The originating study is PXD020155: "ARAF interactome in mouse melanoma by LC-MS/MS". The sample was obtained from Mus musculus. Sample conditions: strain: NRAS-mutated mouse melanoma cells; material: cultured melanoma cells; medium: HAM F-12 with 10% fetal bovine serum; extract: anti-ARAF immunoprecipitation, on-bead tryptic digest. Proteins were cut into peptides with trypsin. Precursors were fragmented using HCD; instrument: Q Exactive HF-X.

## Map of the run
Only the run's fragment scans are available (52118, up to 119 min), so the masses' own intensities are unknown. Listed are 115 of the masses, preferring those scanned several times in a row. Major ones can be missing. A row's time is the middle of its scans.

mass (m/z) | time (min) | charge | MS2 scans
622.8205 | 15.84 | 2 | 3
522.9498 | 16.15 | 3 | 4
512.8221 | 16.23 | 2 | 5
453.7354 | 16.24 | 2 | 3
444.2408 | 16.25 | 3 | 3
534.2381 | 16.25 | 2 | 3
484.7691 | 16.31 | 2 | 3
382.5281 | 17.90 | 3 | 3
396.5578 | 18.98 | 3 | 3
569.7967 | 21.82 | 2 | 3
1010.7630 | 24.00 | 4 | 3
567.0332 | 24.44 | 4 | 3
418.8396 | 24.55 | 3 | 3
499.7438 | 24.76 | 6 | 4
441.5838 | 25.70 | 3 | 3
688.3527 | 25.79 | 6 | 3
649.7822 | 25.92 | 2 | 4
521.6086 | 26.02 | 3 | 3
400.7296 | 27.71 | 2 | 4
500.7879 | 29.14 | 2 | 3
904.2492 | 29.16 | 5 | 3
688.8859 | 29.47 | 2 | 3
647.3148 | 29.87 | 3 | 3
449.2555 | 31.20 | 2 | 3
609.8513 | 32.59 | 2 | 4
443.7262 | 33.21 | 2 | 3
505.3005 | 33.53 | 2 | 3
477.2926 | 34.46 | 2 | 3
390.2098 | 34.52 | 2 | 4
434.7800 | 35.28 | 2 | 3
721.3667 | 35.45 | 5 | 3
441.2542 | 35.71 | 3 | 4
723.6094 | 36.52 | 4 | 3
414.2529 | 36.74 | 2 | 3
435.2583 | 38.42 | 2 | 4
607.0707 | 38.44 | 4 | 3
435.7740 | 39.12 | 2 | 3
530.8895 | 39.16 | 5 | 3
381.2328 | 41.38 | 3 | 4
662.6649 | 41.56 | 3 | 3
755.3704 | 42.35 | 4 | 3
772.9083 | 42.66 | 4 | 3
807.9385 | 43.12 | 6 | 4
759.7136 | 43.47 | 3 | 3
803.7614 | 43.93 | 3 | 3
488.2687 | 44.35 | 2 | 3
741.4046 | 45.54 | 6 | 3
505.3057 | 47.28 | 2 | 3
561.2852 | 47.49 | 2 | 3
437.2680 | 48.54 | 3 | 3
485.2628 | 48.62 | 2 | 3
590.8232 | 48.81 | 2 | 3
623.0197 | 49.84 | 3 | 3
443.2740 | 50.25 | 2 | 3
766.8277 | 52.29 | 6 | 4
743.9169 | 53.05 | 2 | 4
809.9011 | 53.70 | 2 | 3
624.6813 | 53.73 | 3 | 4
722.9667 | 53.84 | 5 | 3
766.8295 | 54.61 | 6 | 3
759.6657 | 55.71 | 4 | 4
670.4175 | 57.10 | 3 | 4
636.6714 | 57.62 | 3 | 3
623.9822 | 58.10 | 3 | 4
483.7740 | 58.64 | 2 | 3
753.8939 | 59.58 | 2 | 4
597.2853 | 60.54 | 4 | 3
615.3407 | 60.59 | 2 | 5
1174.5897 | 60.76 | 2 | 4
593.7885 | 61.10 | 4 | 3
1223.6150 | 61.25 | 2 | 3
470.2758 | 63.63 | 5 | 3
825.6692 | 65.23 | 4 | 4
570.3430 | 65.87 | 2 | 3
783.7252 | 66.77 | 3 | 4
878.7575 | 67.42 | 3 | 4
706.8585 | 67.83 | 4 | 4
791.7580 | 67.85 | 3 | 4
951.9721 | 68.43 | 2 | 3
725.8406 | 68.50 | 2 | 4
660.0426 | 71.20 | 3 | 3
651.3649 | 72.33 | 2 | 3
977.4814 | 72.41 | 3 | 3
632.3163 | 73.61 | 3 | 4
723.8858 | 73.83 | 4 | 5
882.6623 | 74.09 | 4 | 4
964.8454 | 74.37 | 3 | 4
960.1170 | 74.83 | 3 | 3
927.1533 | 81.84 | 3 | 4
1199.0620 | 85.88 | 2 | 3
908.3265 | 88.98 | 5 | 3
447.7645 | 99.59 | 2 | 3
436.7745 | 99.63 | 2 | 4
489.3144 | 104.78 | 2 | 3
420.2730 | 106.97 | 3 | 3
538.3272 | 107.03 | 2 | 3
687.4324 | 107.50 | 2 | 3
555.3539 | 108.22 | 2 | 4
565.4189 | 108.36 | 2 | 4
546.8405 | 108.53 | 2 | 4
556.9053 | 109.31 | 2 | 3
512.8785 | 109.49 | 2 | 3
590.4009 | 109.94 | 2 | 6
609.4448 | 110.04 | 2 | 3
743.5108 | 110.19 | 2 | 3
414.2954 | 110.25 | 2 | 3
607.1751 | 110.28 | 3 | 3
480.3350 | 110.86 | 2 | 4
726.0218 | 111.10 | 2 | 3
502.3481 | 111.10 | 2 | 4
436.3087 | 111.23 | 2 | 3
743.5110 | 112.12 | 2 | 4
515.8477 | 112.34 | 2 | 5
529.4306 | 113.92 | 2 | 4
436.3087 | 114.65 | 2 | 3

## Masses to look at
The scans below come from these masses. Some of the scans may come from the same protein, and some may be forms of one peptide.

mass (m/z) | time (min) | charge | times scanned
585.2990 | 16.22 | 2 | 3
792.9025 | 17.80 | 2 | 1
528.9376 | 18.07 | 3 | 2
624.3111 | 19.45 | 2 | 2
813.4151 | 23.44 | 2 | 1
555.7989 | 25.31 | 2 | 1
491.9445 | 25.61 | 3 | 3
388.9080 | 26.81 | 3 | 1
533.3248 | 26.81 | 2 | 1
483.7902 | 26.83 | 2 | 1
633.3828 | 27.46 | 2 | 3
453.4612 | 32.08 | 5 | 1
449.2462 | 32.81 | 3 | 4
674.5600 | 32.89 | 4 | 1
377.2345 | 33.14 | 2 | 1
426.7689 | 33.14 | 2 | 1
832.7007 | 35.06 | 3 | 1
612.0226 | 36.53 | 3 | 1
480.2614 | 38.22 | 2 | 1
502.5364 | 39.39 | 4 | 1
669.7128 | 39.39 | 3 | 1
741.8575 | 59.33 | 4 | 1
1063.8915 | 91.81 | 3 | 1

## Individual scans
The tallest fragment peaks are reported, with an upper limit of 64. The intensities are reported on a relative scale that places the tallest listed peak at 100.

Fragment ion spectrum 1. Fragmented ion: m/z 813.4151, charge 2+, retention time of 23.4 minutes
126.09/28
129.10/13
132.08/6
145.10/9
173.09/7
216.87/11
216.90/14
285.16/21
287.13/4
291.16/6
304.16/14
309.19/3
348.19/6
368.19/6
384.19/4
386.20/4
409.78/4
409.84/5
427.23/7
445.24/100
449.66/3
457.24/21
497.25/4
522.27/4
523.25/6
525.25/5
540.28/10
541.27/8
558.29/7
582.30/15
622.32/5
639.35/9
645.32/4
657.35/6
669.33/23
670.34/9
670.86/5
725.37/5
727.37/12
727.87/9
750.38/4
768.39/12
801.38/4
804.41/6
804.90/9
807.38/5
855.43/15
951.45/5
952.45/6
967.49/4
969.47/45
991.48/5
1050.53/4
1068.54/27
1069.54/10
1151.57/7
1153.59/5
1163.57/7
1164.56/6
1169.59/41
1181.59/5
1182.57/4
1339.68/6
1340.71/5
Candidates, best first:
#1 TANK(+42.01)TVNSVSHPGSGK, 0.90
Assigned peaks: 126.09 is imm(K(ac)-NH3), 129.10 is y1-H2O, 145.10 is a2, 173.09 is b2, 285.16 is int NK(+42.01), 287.13 is b3, 291.16 is y3, 348.19 is y4, 368.19 is int NK(+42.01)T-H2O, 386.20 is int NK(+42.01)T, 427.23 is y5-H2O, 445.24 is y5, 457.24 is b4, 540.28 is b5-H2O, 541.27 is b5-NH3, 558.29 is b5, 582.30 is y6, 639.35 is b6-H2O, 657.35 is b6, 669.33 is y7, 670.34 is y13++, 727.37 is y14++, 750.38 is y8-H2O, 768.39 is y8, 804.41 is p-H2O++, 804.90 is p-NH3++, 855.43 is y9, 951.45 is y10-H2O, 952.45 is y10-NH3, 969.47 is y10, 1050.53 is y11-H2O, 1068.54 is y11, 1151.57 is y12-H2O, 1163.57 is b11-H2O, 1164.56 is b11-NH3, 1169.59 is y12, 1181.59 is b11, 1339.68 is y13

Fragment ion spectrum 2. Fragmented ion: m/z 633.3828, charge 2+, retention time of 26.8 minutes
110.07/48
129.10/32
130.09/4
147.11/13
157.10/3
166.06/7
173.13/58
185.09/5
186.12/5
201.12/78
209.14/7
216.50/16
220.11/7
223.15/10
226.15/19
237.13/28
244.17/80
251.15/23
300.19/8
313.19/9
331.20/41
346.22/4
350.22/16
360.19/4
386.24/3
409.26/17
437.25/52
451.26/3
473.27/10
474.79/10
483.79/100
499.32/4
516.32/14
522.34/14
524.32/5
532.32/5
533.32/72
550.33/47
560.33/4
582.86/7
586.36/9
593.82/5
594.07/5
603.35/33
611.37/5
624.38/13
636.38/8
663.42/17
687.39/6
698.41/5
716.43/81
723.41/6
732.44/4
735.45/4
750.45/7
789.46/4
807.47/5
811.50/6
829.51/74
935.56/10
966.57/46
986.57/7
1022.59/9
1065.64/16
Candidates, best first:
#1 TVVHLLSGKSPK, 0.99
Assigned peaks: 110.07 is imm(H), 129.10 is y1-H2O, 130.09 is y1-NH3, 147.11 is y1, 157.10 is int SP-CO, 173.13 is a2, 185.09 is int SP, 186.12 is int GK, 201.12 is b2, 209.14 is int VH-CO, 223.15 is int HL-CO, 226.15 is y2-H2O, 237.13 is int VH, 244.17 is y2, 251.15 is int HL, 300.19 is b3, 313.19 is y3-H2O, 331.20 is y3, 350.22 is int VHL, 360.19 is int SGKS, 386.24 is int LSGK, 409.26 is a4, 437.25 is b4, 451.26 is int HLLS, 474.79 is y9-H2O++, 483.79 is y9++, 516.32 is y5, 522.34 is a5, 524.32 is y10-H2O++, 532.32 is b5-H2O, 533.32 is y10++, 550.33 is b5, 560.33 is b11++, 582.86 is y11++, 603.35 is y6, 624.38 is p-H2O++, 663.42 is b6, 698.41 is y7-H2O, 716.43 is y7, 732.44 is b7-H2O, 750.45 is b7, 789.46 is b8-H2O, 807.47 is b8, 811.50 is y8-H2O, 829.51 is y8, 935.56 is b9, 966.57 is y9, 1022.59 is b10, 1065.64 is y10

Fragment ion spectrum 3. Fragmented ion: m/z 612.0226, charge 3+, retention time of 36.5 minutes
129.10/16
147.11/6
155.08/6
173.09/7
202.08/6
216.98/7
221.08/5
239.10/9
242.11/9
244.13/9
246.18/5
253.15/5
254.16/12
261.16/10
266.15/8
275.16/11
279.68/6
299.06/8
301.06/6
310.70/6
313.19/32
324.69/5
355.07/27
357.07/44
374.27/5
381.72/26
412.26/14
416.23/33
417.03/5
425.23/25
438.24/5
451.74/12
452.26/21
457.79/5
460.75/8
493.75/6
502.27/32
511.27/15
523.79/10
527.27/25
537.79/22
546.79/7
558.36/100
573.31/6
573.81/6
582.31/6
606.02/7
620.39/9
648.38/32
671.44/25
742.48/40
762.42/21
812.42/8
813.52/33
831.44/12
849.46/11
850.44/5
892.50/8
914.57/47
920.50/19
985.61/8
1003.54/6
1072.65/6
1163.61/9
Candidates, best first:
#1 PRPTPVNSATAALPSKVK, 0.99
Assigned peaks: 129.10 is y1-H2O, 147.11 is y1, 155.08 is int AT-H2O, 173.09 is int AT, 202.08 is int NS, 244.13 is int ATA, 246.18 is y2, 254.16 is b2, 266.15 is b5-H2O++, 275.16 is b5++, 279.68 is y5++, 313.19 is int PSK, 324.69 is b6++, 374.27 is y3, 381.72 is b7++, 416.23 is b8-H2O++, 425.23 is b8++, 451.74 is b9-H2O++, 452.26 is b4, 457.79 is y9++, 460.75 is b9++, 502.27 is b10-H2O++, 511.27 is b10++, 537.79 is b11-H2O++, 546.79 is b11++, 558.36 is y5, 573.31 is b12-H2O++, 573.81 is b12-H2O++ isotope, 582.31 is b12++, 606.02 is p-H2O+++, 620.39 is a6, 648.38 is b6, 671.44 is y6, 742.48 is y7, 762.42 is b7, 813.52 is y8, 831.44 is b8-H2O, 849.46 is b8, 892.50 is a9, 914.57 is y9, 920.50 is b9, 985.61 is y10, 1003.54 is b10-H2O, 1163.61 is b12

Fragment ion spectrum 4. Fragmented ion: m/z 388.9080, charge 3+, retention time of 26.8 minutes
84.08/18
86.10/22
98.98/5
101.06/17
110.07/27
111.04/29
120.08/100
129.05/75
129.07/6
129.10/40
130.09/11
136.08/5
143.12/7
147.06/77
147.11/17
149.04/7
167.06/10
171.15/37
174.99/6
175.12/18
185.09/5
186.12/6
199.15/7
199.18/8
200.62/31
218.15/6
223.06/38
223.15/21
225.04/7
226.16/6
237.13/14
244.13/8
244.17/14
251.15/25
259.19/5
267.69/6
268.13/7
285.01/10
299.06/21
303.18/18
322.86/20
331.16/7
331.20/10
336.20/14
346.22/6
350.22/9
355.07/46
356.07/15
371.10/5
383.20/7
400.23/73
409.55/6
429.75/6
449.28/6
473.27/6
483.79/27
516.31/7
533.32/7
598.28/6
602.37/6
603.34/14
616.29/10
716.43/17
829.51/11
Compared with scan 2, this peptide measures about 101.05 Da lighter. Recurring here: scan 2's y2, y3, y5, y6, y7, y8, y9++ and y10++. Shifted by that mass: that scan's b3 to 199.15 (b2 here), b4 to 336.20 (b3 here), b5 to 449.28 (b4 here).
Candidates, best first:
#1 VVHLLSGKSPK, 0.99
Assigned peaks: 84.08 is imm(K-NH3), 86.10 is imm(L/I), 110.07 is imm(H), 129.10 is y1-H2O, 130.09 is y1-NH3, 147.11 is y1, 171.15 is a2, 199.15 is b2, 226.16 is y2-H2O, 244.17 is y2, 322.86 is y9+++, 331.20 is y3, 336.20 is b3, 350.22 is int VHL, 449.28 is b4, 483.79 is y9++, 516.31 is y5, 533.32 is y10++, 603.34 is y6, 716.43 is y7, 829.51 is y8

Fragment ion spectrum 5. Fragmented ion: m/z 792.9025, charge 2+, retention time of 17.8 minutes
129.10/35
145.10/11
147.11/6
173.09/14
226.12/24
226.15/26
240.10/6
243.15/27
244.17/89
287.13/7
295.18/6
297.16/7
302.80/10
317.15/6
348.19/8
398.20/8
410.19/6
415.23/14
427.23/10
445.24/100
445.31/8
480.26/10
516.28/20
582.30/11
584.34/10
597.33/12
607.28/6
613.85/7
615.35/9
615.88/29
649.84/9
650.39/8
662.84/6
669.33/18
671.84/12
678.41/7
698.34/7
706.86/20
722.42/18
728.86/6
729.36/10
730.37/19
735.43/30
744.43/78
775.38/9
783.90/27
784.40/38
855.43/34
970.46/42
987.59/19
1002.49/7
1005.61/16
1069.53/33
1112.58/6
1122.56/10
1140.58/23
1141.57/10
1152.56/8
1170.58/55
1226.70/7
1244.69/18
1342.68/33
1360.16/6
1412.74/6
Compared with scan 1, this peptide measures about 41.03 Da lighter. The peaks in common include that scan's b2, b3, y4, y5, y6, y7 and y9. Moved by the same mass, divided by the ion's charge: that scan's y13++ to 649.84, y14++ to 706.86.
Candidates, best first:
#1 TANKTVN(+0.98)SVSHPGSGK, 0.99
Assigned peaks: 129.10 is y1-H2O, 145.10 is a2, 147.11 is y1, 173.09 is b2, 243.15 is int NK, 287.13 is b3, 348.19 is y4, 398.20 is b4-NH3, 415.23 is b4, 427.23 is y5-H2O, 445.24 is y5, 516.28 is b5, 582.30 is y6, 597.33 is b6-H2O, 615.35 is b6, 649.84 is y13++, 669.33 is y7, 698.34 is y14-NH3++, 706.86 is y14++, 730.37 is b7, 783.90 is p-H2O++, 784.40 is p-NH3++, 855.43 is y9, 970.46 is y10, 1069.53 is y11, 1122.56 is b11-H2O, 1152.56 is y12-H2O, 1170.58 is y12

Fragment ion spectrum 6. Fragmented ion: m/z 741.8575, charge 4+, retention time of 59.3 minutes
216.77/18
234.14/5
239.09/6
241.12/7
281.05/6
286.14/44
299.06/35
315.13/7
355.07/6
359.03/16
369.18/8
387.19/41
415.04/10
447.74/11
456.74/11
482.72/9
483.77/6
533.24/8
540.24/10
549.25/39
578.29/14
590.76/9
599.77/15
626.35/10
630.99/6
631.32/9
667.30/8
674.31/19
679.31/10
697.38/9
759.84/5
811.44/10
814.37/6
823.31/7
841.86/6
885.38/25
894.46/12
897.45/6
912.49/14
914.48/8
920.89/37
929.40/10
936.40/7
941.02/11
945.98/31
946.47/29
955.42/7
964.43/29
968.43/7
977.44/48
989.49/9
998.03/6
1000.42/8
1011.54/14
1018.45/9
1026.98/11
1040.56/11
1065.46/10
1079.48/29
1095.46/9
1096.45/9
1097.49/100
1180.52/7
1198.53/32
Candidates, best first:
#1 KSAEPLANTVLASETEEEGNAQALGPTAK and a calcium ion in place of two protons (+37.947 Da), position not fixed by the fragments, 0.40
#2 other, 0.60
Assigned peaks: 447.74 is b9-H2O++, 456.74 is b9++, 626.35 is b6, 697.38 is b7, 811.44 is b8, 841.86 is y16++, 885.38 is y17++, 894.46 is b9-H2O, 912.49 is b9, 920.89 is y18++, 968.43 is y19-H2O++, 977.44 is y19++, 1011.54 is b10, 1018.45 is y20-NH3++, 1026.98 is y20++

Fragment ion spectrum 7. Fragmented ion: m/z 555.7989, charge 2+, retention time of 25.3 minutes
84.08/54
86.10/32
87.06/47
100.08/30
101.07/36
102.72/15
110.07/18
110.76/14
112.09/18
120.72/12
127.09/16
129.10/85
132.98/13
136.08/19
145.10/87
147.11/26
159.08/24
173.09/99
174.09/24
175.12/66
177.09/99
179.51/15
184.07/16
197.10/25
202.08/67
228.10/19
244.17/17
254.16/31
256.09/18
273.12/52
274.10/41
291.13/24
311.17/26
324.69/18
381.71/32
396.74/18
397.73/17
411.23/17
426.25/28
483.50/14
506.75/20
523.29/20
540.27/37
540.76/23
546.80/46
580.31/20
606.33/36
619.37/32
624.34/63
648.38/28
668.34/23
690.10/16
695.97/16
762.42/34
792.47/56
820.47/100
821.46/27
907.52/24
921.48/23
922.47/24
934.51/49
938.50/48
Candidates, best first:
#1 ATPRPTPVNSA, 0.99
Assigned peaks: 87.06 is imm(N), 112.09 is imm(R-NH3), 145.10 is a2, 159.08 is y2-H2O, 173.09 is b2, 174.09 is int NS-CO, 177.09 is y2, 184.07 is int NS-H2O, 202.08 is int NS, 254.16 is int PR, 273.12 is y3-H2O, 274.10 is y3-NH3, 291.13 is y3, 311.17 is int PVN, 426.25 is b4, 523.29 is b5, 546.80 is p-H2O++, 606.33 is b6-H2O, 624.34 is b6, 648.38 is int PRPTPV, 792.47 is a8, 820.47 is b8, 921.48 is y9-NH3, 934.51 is b9, 938.50 is y9

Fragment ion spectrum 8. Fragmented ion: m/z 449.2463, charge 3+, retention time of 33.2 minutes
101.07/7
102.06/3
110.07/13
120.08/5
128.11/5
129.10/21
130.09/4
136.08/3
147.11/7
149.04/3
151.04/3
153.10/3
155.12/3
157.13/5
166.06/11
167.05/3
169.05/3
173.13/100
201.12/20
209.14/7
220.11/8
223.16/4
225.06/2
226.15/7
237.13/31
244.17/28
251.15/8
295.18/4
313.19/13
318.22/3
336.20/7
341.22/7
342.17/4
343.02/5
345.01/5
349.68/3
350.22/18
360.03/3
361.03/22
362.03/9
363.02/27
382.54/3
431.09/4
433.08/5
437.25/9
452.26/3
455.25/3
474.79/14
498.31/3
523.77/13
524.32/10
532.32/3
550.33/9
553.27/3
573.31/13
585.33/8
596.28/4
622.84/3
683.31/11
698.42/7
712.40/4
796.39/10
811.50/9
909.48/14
Relative to scan 2, the neutral mass is about 79.97 Da heavier. Shared peaks include that scan's b2, b4, b5, y1 and y2. Moved by the same mass, divided by the ion's charge: scan 2's y5 to 596.28, y6 to 683.31, y7 to 796.39, y8 to 909.48, y9++ to 523.77.
Candidates, best first:
#1 TVVHLLSGKS(+79.97)PK, 0.98
Assigned peaks: 110.07 is imm(H), 129.10 is y1-H2O, 130.09 is y1-NH3, 147.11 is y1, 173.13 is a2, 201.12 is b2, 209.14 is int VH-CO, 223.16 is int HL-CO, 226.15 is y2-H2O, 237.13 is int VH, 244.17 is y2, 251.15 is int HL, 313.19 is y3-H3PO4, 336.20 is int VVH, 350.22 is int VHL, 382.54 is y10+++, 437.25 is b4, 455.25 is y8++, 474.79 is y9-H3PO4++, 498.31 is y5-H3PO4, 523.77 is y9++, 524.32 is y10-H3PO4++, 532.32 is b5-H2O, 550.33 is b5, 573.31 is y10++, 585.33 is y6-H3PO4, 596.28 is y5, 622.84 is y11++, 683.31 is y6, 698.42 is y7-H3PO4, 796.39 is y7, 811.50 is y8-H3PO4, 909.48 is y8

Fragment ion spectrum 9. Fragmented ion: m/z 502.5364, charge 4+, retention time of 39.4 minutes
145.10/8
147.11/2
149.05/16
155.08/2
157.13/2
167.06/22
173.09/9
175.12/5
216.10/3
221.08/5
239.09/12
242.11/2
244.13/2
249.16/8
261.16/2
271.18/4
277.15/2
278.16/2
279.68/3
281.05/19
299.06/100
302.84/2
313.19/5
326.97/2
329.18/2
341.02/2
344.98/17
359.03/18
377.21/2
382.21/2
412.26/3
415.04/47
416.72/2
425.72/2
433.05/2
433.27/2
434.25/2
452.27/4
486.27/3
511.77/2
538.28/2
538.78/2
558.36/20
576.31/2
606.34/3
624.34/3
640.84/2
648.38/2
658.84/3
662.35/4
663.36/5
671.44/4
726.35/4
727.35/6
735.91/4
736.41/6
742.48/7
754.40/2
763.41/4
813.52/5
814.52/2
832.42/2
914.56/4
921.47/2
Compared with scan 3, this peptide measures about 173.07 Da heavier. Shared peaks include that scan's y1, y5, y5++, y6, y7, y8 and y9. Moved by the same mass, divided by the ion's charge: scan 3's b8++ to 511.77 (b10++ here).
Candidates, best first:
#1 ATPRPTPVN(+0.98)SATAALPSKVK, 0.85
#2 other, 0.15
Assigned peaks: 145.10 is a2, 147.11 is y1, 155.08 is b2-H2O, 173.09 is b2, 279.68 is y5++, 511.77 is b10++, 538.28 is b11-H2O++, 538.78 is b11-H2O++ isotope, 558.36 is y5, 606.34 is b6-H2O, 624.34 is b6, 671.44 is y6, 742.48 is y7, 813.52 is y8, 914.56 is y9

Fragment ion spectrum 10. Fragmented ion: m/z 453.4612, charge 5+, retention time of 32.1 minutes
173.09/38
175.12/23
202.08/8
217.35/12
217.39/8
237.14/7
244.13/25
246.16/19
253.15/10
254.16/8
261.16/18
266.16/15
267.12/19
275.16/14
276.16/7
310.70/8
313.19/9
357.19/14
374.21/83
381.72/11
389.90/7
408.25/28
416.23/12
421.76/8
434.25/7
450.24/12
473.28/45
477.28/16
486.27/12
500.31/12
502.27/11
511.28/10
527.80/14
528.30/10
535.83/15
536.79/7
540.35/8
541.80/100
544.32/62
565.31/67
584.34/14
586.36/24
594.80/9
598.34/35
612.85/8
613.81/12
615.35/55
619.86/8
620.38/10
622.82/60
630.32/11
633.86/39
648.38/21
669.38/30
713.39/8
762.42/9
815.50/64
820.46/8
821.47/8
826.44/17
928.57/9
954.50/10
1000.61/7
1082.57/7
Candidates, best first:
#1 ATPRPTPVNSATAALPSKVKEK, 0.90
Assigned peaks: 173.09 is b2, 253.15 is b5-H2O++, 276.16 is y2, 408.25 is y7++, 500.31 is y9++, 502.27 is b10-H2O++, 511.28 is b10++, 535.83 is y10++, 586.36 is y11++, 815.50 is y7, 820.46 is b8, 928.57 is y8
Likely interfering peptide: KQLVAREQEIAAVQAR, 4+, precursor 453.26. Ions: 175.12 is y1, 246.16 is y2, 374.21 is y3, 473.28 is y4, 540.35 is b5, 544.32 is y5, 615.35 is y6

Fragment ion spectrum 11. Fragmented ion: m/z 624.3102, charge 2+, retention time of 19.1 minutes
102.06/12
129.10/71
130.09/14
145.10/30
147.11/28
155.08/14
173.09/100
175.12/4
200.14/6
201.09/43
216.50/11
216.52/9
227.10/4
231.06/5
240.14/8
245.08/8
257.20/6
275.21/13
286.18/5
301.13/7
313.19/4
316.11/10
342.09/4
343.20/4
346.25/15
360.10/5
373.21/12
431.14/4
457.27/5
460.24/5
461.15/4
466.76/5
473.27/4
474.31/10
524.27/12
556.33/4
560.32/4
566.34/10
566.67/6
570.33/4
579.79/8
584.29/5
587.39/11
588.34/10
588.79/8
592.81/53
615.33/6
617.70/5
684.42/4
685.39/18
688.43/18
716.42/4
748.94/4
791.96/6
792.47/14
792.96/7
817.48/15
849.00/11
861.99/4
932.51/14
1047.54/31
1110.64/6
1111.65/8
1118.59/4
Candidates, best first:
#1 AEDDETLQAKK, 0.99
Assigned peaks: 102.06 is imm(E), 129.10 is y1-H2O, 130.09 is y1-NH3, 147.11 is y1, 173.09 is a2, 200.14 is int AK, 201.09 is b2, 231.06 is int DD, 245.08 is int ED, 257.20 is y2-H2O, 275.21 is y2, 313.19 is int LQA, 316.11 is b3, 342.09 is int EDD-H2O, 343.20 is int TLQ, 346.25 is y3, 360.10 is int EDD, 431.14 is b4, 457.27 is y4-NH3, 466.76 is y8++, 474.31 is y4, 524.27 is y9++, 579.79 is y10-H2O++, 587.39 is y5, 588.79 is y10++, 688.43 is y6, 817.48 is y7, 932.51 is y8, 1047.54 is y9
Likely interfering peptide: TALSEKKPTVKPKSPEK, 3+, precursor 623.37. Ions: 286.18 is b3, 373.21 is b4, 460.24 is y4, 588.34 is y5, 685.39 is y6

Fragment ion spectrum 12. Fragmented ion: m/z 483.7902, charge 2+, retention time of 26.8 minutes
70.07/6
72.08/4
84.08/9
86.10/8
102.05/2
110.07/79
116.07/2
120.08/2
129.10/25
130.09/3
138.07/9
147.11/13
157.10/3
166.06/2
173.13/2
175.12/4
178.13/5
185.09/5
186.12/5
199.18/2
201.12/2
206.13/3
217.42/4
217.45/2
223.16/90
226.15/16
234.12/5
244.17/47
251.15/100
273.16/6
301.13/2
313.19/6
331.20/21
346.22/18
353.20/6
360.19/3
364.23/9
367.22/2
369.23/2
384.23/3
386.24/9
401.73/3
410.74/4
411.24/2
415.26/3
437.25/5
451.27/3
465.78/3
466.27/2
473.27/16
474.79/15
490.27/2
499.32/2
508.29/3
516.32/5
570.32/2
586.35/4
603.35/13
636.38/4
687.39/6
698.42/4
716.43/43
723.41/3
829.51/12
Compared with scan 4, this peptide measures about 198.14 Da lighter. Recurring here: scan 4's y1, y2, y3, y5, y6, y7 and y8. Shifted by that mass: scan 4's b4 to 251.15 (b2 here).
Candidates, best first:
#1 HLLSGKSPK, 0.99
Assigned peaks: 70.07 is imm(P), 84.08 is imm(K-NH3), 86.10 is imm(L/I), 110.07 is imm(H), 129.10 is y1-H2O, 130.09 is y1-NH3, 147.11 is y1, 157.10 is int SP-CO, 173.13 is int LS-CO, 185.09 is int SP, 186.12 is int GK, 201.12 is int LS, 223.16 is a2, 226.15 is y2-H2O, 244.17 is y2, 251.15 is b2, 313.19 is y3-H2O, 331.20 is y3, 346.22 is b3-H2O, 353.20 is b7-H2O++, 360.19 is int SGKS, 364.23 is b3, 386.24 is int LSGK, 401.73 is b8-H2O++, 410.74 is b8++, 415.26 is y8++, 451.27 is b4, 474.79 is p-H2O++, 490.27 is b5-H2O, 508.29 is b5, 516.32 is y5, 603.35 is y6, 636.38 is b6, 698.42 is y7-H2O, 716.43 is y7, 723.41 is b7, 829.51 is y8

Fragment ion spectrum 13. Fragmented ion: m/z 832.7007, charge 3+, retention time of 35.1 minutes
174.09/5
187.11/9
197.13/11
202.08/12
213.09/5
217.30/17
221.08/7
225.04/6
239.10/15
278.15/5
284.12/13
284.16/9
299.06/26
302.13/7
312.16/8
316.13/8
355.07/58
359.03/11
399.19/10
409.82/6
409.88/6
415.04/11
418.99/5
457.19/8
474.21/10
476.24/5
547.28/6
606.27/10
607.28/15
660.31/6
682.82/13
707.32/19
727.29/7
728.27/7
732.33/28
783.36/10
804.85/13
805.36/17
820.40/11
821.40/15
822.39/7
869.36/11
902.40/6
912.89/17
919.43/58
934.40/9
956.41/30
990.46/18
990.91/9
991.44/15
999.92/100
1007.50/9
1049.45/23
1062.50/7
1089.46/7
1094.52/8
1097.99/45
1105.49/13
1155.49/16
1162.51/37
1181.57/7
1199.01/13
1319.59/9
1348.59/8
Candidates, best first:
#1 VSDPVSSSESSDQEKEEEAATER, 0.99
Assigned peaks: 187.11 is b2, 284.12 is b3-H2O, 284.16 is int PVS, 302.13 is b3, 312.16 is int DPV, 399.19 is b4, 476.24 is y4, 547.28 is y5, 660.31 is y11++, 732.33 is y20+++, 804.85 is y14++, 805.36 is y7, 869.36 is y15++, 912.89 is y16++, 934.40 is y8, 956.41 is y17++, 990.91 is y18-H2O++, 999.92 is y18++, 1049.45 is y19++, 1062.50 is y9, 1089.46 is y20-NH3++, 1097.99 is y20++, 1155.49 is y21++, 1199.01 is y22++, 1319.59 is y11
Likely interfering peptide: NSGGWGDAPSQSNQMK, 2+, precursor 832.36. Ions: 202.08 is b2, 278.15 is y2, 316.13 is b4, 919.43 is y8, 990.46 is y9, 1105.49 is y10, 1162.51 is y11, 1348.59 is y12

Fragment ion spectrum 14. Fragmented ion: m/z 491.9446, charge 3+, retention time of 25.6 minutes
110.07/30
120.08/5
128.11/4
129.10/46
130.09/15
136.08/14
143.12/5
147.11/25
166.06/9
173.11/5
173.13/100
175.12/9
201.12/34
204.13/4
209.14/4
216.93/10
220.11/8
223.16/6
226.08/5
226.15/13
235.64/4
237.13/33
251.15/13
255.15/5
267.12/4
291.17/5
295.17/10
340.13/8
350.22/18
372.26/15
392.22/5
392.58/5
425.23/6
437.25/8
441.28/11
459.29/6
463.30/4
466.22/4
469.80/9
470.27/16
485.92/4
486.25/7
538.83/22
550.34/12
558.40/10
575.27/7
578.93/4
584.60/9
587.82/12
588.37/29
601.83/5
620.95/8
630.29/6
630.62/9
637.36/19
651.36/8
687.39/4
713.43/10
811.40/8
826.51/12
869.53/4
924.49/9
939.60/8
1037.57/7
Against scan 8, this peptide measures about 128.09 Da heavier. Recurring here: that scan's b2, b4, b5 and y1. Shifted by that mass, divided by the ion's charge: scan 8's y2 to 372.26 (y3 here), y6 to 811.40 (y7 here), y7 to 924.49 (y8 here), y8 to 1037.57 (y9 here), y9++ to 587.82 (y10++ here).
Candidates, best first:
#1 TVVHLLSGKS(+79.97)PKK, 0.75
#2 TVVHLLS(+79.97)GKSPKK, 0.25
Positional isomers that this scan does not fully resolve.
Assigned peaks for the leading candidate: 110.07 is imm(H), 129.10 is y1-H2O, 130.09 is y1-NH3, 147.11 is y1, 173.13 is a2, 201.12 is b2, 209.14 is int VH-CO, 223.16 is int HL-CO, 226.15 is int PK, 237.13 is int VH, 251.15 is int HL, 350.22 is int VHL, 372.26 is y3, 437.25 is b4, 441.28 is y4-H3PO4, 459.29 is p-H3PO4+++, 463.30 is int VHLL, 538.83 is y10-H3PO4++, 550.34 is b5, 587.82 is y10++, 588.37 is y11-H3PO4++, 637.36 is y11++, 713.43 is y7-H3PO4, 811.40 is y7, 826.51 is y8-H3PO4, 924.49 is y8, 939.60 is y9-H3PO4, 1037.57 is y9

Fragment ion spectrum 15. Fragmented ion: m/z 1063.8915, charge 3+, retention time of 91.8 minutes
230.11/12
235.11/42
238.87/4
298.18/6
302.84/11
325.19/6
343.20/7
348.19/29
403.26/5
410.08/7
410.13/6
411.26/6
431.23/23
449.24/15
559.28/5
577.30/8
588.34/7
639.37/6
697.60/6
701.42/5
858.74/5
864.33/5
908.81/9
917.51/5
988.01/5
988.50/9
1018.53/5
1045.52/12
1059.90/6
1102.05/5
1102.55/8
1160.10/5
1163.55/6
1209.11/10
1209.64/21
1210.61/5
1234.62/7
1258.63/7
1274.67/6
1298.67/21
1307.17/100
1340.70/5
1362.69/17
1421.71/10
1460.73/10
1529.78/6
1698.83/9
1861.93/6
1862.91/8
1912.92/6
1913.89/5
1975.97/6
Candidates, best first:
#1 SFLTQPVTLLDIYTHWQQTSELGQKQK, 0.99
Assigned peaks: 230.11 is int TQ, 235.11 is b2, 298.18 is int PVT, 325.19 is int QPV, 343.20 is int LTQ, 348.19 is b3, 403.26 is y3, 411.26 is int PVTL, 431.23 is b4-H2O, 449.24 is b4, 559.28 is b5-H2O, 577.30 is b5, 588.34 is y5, 639.37 is int PVTLLD, 701.42 is y6, 917.51 is y8, 988.01 is y16++, 1045.52 is y17++, 1102.05 is y18++, 1102.55 is y18++ isotope, 1209.11 is y20++, 1274.67 is y11, 1298.67 is y22-NH3++, 1307.17 is y22++, 1362.69 is y23-NH3++, 1421.71 is y24++, 1460.73 is y12, 1698.83 is y14, 1861.93 is y15

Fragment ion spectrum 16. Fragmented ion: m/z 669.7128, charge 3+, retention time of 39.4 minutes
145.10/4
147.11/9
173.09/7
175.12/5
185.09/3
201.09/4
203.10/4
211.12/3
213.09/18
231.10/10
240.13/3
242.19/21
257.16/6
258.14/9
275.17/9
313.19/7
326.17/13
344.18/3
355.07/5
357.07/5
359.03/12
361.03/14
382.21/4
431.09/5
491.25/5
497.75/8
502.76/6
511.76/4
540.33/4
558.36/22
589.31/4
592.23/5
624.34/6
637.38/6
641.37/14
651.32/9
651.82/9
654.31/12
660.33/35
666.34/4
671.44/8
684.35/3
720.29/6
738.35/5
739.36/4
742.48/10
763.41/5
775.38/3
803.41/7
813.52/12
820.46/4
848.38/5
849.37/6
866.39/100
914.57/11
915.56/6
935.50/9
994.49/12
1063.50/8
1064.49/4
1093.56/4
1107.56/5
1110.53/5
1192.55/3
The same neutral mass as scan 9, at another charge and at about the same time. The peaks in common include that scan's b6, b10++, y1, y5, y6, y7, y8 and y9.
Candidates, best first:
#1 ATPRPTPVN(+0.98)SATAALPSKVK, 0.98
Assigned peaks: 145.10 is a2, 147.11 is y1, 173.09 is b2, 313.19 is int PSK, 502.76 is b10-H2O++, 511.76 is b10++, 558.36 is y5, 589.31 is b12-NH3++, 624.34 is b6, 660.33 is b14-NH3++, 671.44 is y6, 742.48 is y7, 813.52 is y8, 820.46 is b8, 914.57 is y9, 935.50 is b9, 1093.56 is b11

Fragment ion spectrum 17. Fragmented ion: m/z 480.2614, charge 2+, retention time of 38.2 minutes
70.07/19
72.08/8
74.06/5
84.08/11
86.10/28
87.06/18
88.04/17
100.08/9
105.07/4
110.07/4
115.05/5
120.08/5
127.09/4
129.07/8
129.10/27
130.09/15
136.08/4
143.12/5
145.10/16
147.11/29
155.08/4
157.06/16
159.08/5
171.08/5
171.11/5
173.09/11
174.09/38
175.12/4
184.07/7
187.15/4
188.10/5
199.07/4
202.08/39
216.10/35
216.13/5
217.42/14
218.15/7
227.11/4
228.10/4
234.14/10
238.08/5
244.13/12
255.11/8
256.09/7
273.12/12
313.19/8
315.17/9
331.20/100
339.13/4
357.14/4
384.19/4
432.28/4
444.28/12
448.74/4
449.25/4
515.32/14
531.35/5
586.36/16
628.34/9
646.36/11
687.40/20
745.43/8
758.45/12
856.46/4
Candidates, best first:
#1 NSATAALPSK, 0.99
Assigned peaks: 70.07 is imm(P), 74.06 is imm(T), 84.08 is imm(K-NH3), 86.10 is imm(L/I), 87.06 is a1, 129.10 is y1-H2O, 130.09 is y1-NH3, 145.10 is int AT-CO, 147.11 is y1, 155.08 is int AT-H2O, 159.08 is int SA, 173.09 is int AT, 174.09 is a2, 184.07 is b2-H2O, 202.08 is b2, 216.13 is y2-H2O, 234.14 is y2, 244.13 is int ATA, 255.11 is b3-H2O, 256.09 is b3-NH3, 273.12 is b3, 313.19 is y3-H2O, 315.17 is int ATAA, 331.20 is y3, 357.14 is b4-NH3, 444.28 is y4, 515.32 is y5, 586.36 is y6, 687.40 is y7, 758.45 is y8

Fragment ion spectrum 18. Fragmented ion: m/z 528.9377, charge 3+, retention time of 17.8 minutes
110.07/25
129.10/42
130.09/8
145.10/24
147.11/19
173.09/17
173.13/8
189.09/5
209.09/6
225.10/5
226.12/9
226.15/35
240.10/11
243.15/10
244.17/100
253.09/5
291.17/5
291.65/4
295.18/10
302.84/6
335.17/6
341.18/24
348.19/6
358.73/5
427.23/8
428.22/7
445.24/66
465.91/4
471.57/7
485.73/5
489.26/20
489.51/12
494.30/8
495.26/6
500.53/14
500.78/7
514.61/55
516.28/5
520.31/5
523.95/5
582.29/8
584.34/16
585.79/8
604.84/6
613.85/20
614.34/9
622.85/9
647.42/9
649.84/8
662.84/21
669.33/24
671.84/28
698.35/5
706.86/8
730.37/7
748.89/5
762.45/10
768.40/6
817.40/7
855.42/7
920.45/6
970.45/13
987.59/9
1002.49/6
Same neutral mass as scan 5, in a different charge state and at about the same time. Shared peaks include scan 5's y4, y5, y6, y7, y9, y10, y13++ and y14++.
Candidates, best first:
#1 TANKTVN(+0.98)SVSHPGSGK, 0.99
Assigned peaks: 110.07 is imm(H), 129.10 is y1-H2O, 130.09 is y1-NH3, 145.10 is a2, 147.11 is y1, 173.09 is b2, 291.17 is y3, 291.65 is y6++, 335.17 is y7++, 348.19 is y4, 427.23 is y5-H2O, 428.22 is y9++, 445.24 is y5, 471.57 is y14+++, 485.73 is y10++, 495.26 is y15+++, 516.28 is b5, 582.29 is y6, 585.79 is y12++, 649.84 is y13++, 669.33 is y7, 698.35 is y14-NH3++, 706.86 is y14++, 730.37 is b7, 768.40 is y8, 817.40 is b8, 855.42 is y9, 970.45 is y10

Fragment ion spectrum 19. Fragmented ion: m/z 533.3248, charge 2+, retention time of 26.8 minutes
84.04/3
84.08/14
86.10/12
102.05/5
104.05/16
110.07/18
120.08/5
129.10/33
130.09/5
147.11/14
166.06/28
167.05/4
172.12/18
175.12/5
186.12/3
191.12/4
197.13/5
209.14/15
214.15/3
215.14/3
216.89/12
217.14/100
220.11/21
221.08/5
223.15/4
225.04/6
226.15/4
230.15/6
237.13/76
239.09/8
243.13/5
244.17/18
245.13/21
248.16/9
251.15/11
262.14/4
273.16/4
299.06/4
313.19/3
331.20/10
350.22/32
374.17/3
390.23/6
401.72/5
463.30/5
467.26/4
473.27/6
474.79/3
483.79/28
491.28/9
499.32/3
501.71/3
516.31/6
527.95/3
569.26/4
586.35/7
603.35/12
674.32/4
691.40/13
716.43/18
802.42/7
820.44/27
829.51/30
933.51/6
Against scan 4, the neutral mass is about 99.07 Da lighter. Recurring here: that scan's y1, y2, y3, y6, y7, y8 and y9++. Shifted by that mass: scan 4's b3 to 237.13 (b2 here), b4 to 350.22 (b3 here).
Candidates, best first:
#1 VHLLSGKSPK, 0.99
Assigned peaks: 84.08 is imm(K-NH3), 86.10 is imm(L/I), 110.07 is imm(H), 129.10 is y1-H2O, 130.09 is y1-NH3, 147.11 is y1, 209.14 is a2, 226.15 is y2-H2O, 237.13 is b2, 244.17 is y2, 273.16 is int SGK, 313.19 is y3-H2O, 331.20 is y3, 350.22 is b3, 463.30 is b4, 474.79 is y9-H2O++, 483.79 is y9++, 603.35 is y6, 716.43 is y7, 829.51 is y8

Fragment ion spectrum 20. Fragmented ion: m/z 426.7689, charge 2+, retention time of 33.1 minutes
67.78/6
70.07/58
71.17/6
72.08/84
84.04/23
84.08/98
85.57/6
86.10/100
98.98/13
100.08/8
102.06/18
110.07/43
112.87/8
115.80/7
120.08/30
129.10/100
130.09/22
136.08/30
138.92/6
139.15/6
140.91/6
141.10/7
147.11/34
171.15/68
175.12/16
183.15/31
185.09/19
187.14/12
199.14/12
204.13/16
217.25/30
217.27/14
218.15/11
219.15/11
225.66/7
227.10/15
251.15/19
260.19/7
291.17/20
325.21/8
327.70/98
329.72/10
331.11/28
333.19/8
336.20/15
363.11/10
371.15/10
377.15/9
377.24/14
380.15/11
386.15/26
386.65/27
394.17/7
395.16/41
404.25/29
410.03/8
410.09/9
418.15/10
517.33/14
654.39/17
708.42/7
Against scan 4, this peptide measures about 312.18 Da lighter. Shared peaks include scan 4's b2, b3 and y1. Moved by the same mass, divided by the ion's charge: scan 4's y5 to 204.13 (y2 here), y6 to 291.17 (y3 here), y7 to 404.25 (y4 here), y8 to 517.33 (y5 here), y9++ to 327.70 (y6++ here).
Candidates, best first:
#1 VVHLLSGK, 0.99
Assigned peaks: 72.08 is imm(V), 84.08 is imm(K-NH3), 86.10 is imm(L/I), 110.07 is imm(H), 129.10 is y1-H2O, 130.09 is y1-NH3, 147.11 is y1, 171.15 is a2, 199.14 is b2, 204.13 is y2, 251.15 is int HL, 291.17 is y3, 325.21 is b6++, 327.70 is y6++, 336.20 is b3, 377.24 is y7++, 404.25 is y4, 517.33 is y5, 654.39 is y6

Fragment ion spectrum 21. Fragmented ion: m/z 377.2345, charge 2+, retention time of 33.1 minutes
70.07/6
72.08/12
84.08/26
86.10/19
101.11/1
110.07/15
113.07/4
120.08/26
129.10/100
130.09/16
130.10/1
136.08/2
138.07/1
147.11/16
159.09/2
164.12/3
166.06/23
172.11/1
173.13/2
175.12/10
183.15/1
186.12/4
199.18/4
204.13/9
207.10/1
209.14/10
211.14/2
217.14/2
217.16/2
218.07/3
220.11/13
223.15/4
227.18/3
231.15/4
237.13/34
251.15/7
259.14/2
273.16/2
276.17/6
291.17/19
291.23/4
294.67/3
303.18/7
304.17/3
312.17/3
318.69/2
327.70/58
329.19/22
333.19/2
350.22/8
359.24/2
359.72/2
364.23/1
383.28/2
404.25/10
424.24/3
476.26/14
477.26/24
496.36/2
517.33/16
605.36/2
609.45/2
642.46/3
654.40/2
Against scan 20, the neutral mass is about 99.07 Da lighter. Shared peaks include scan 20's y1, y2, y3, y4, y5, y6 and y6++. Shifted by that mass: scan 20's b3 to 237.13 (b2 here).
Candidates, best first:
#1 VHLLSGK, 0.99
Assigned peaks: 72.08 is imm(V), 84.08 is imm(K-NH3), 86.10 is imm(L/I), 101.11 is imm(K), 110.07 is imm(H), 129.10 is y1-H2O, 130.09 is y1-NH3, 147.11 is y1, 186.12 is y2-H2O, 199.18 is int LL-CO, 204.13 is y2, 209.14 is a2, 223.15 is int HL-CO, 227.18 is int LL, 237.13 is b2, 251.15 is int HL, 273.16 is y3-H2O, 291.17 is y3, 318.69 is y6-H2O++, 327.70 is y6++, 350.22 is b3, 364.23 is int HLL, 404.25 is y4, 517.33 is y5, 654.40 is y6

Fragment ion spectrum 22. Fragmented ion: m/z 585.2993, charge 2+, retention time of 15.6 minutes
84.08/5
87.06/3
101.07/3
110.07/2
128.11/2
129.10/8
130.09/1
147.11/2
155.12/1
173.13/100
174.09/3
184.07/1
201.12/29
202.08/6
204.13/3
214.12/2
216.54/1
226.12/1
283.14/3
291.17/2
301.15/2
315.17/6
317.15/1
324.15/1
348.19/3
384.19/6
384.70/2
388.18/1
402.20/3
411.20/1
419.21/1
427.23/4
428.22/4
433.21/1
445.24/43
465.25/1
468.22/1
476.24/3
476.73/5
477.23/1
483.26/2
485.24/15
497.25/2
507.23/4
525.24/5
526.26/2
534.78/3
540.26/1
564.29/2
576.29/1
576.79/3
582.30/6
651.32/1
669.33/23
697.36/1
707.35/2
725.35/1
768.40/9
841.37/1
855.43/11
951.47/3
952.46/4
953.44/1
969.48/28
Compared with scan 5, this peptide measures about 415.21 Da lighter. Recurring here: scan 5's y1, y4, y5, y6, y7 and y9. Moved by the same mass: scan 5's b7 to 315.17 (b3 here).
Candidates, best first:
#1 TVNSVSHPGSGK, 0.99
Assigned peaks: 84.08 is imm(K-NH3), 87.06 is imm(N), 110.07 is imm(H), 129.10 is y1-H2O, 130.09 is y1-NH3, 147.11 is y1, 173.13 is a2, 174.09 is int NS-CO, 184.07 is int NS-H2O, 201.12 is b2, 202.08 is int NS, 204.13 is y2, 214.12 is int VN, 283.14 is y6-NH3++, 291.17 is y3, 301.15 is int VNS, 315.17 is b3, 348.19 is y4, 384.19 is b4-H2O, 384.70 is y8++, 388.18 is int NSVS, 402.20 is b4, 411.20 is int SVSH, 419.21 is y9-H2O++, 427.23 is y5-H2O, 428.22 is y9++, 445.24 is y5, 476.24 is y10-H2O++, 476.73 is y10-NH3++, 483.26 is b5-H2O, 485.24 is y10++, 526.26 is y11-NH3++, 534.78 is y11++, 564.29 is y6-H2O, 576.29 is p-H2O++, 576.79 is p-NH3++, 582.30 is y6, 651.32 is y7-H2O, 669.33 is y7, 707.35 is b7-H2O, 768.40 is y8, 855.43 is y9, 951.47 is y10-H2O, 952.46 is y10-NH3, 969.48 is y10

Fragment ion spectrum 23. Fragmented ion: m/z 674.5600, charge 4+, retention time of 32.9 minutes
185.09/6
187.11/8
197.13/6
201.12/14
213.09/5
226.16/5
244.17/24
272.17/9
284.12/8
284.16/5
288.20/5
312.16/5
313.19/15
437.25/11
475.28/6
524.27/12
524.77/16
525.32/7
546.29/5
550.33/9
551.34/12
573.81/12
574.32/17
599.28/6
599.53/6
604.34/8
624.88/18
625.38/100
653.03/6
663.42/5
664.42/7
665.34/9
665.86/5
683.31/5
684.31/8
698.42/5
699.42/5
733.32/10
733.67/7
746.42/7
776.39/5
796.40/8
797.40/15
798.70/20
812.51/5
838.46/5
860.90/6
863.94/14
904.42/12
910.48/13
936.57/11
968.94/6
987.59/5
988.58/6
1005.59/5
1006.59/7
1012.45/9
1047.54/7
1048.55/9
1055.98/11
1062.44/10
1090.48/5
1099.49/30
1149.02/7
Relative to scan 13, the neutral mass is about 199.13 Da heavier. Recurring here: scan 13's b2. Shifted by that mass, divided by the ion's charge: that scan's y5 to 746.42 (y7 here), y14++ to 904.42 (y16++ here), y15++ to 968.94 (y17++ here), y16++ to 1012.45 (y18++ here), y17++ to 1055.98 (y19++ here).
Candidates, best first:
#1 VSDPVSSSESSDQEKEEEAATERAK, 0.99
Assigned peaks: 187.11 is b2, 201.12 is y2-NH3, 284.12 is b3-H2O, 284.16 is int PVS, 312.16 is int DPV, 599.28 is y22++++, 599.53 is y22++++ isotope, 604.34 is y5, 733.32 is y20+++, 746.42 is y7, 798.70 is y22+++, 860.90 is y15++, 904.42 is y16++, 968.94 is y17++, 1012.45 is y18++, 1055.98 is y19++, 1090.48 is y20-H2O++, 1099.49 is y20++, 1149.02 is y21++

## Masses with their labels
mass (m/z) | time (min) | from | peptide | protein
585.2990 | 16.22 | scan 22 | TVNSVSHPGSGK | Tcof1
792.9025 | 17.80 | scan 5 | TANKTVN(+0.98)SVSHPGSGK | Tcof1
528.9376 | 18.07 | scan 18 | TANKTVN(+0.98)SVSHPGSGK | Tcof1
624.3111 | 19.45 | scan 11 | AEDDETLQAKK | Tcof1
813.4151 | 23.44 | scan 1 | TANK(+42.01)TVNSVSHPGSGK | Tcof1
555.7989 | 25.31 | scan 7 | ATPRPTPVNSA | Tcof1
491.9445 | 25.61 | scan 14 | TVVHLLSGKS(+79.97)PKK (site uncertain) | Tcof1
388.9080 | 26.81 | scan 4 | VVHLLSGKSPK | Tcof1
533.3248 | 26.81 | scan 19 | VHLLSGKSPK | Tcof1
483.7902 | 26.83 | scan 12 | HLLSGKSPK | Tcof1
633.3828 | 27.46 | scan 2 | TVVHLLSGKSPK | Tcof1
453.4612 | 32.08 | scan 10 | ATPRPTPVNSATAALPSKVKEK | Tcof1
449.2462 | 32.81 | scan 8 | TVVHLLSGKS(+79.97)PK | Tcof1
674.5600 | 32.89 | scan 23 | VSDPVSSSESSDQEKEEEAATERAK | Tcof1
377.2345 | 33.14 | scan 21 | VHLLSGK | Tcof1
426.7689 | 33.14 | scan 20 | VVHLLSGK | Tcof1
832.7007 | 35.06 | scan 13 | VSDPVSSSESSDQEKEEEAATER | Tcof1
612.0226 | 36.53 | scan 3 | PRPTPVNSATAALPSKVK | Tcof1
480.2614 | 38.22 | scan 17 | NSATAALPSK | Tcof1
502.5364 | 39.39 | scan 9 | ATPRPTPVN(+0.98)SATAALPSKVK | Tcof1
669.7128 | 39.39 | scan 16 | ATPRPTPVN(+0.98)SATAALPSKVK | Tcof1
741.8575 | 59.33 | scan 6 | KSAEPLANTVLASETEEEGNAQALGPTAK and a calcium ion in place of two protons (+37.947 Da), position not fixed by the fragments (only a guess) | Tcof1, if the peptide is right
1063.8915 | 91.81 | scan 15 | SFLTQPVTLLDIYTHWQQTSELGQKQK | Tcof1

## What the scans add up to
- Scans 1, 2, 3, 4, 5, 7, 8, 9, 10, 11, 12, 13, 14, 15, 16, 17, 18, 19, 20, 21, 22 and 23: 18 peptides of Treacle protein (Tcof1, O08784). These scans cover residues 38-75, 78-124 and 129-157 of its 1320 residues. Scan 6 may belong here too.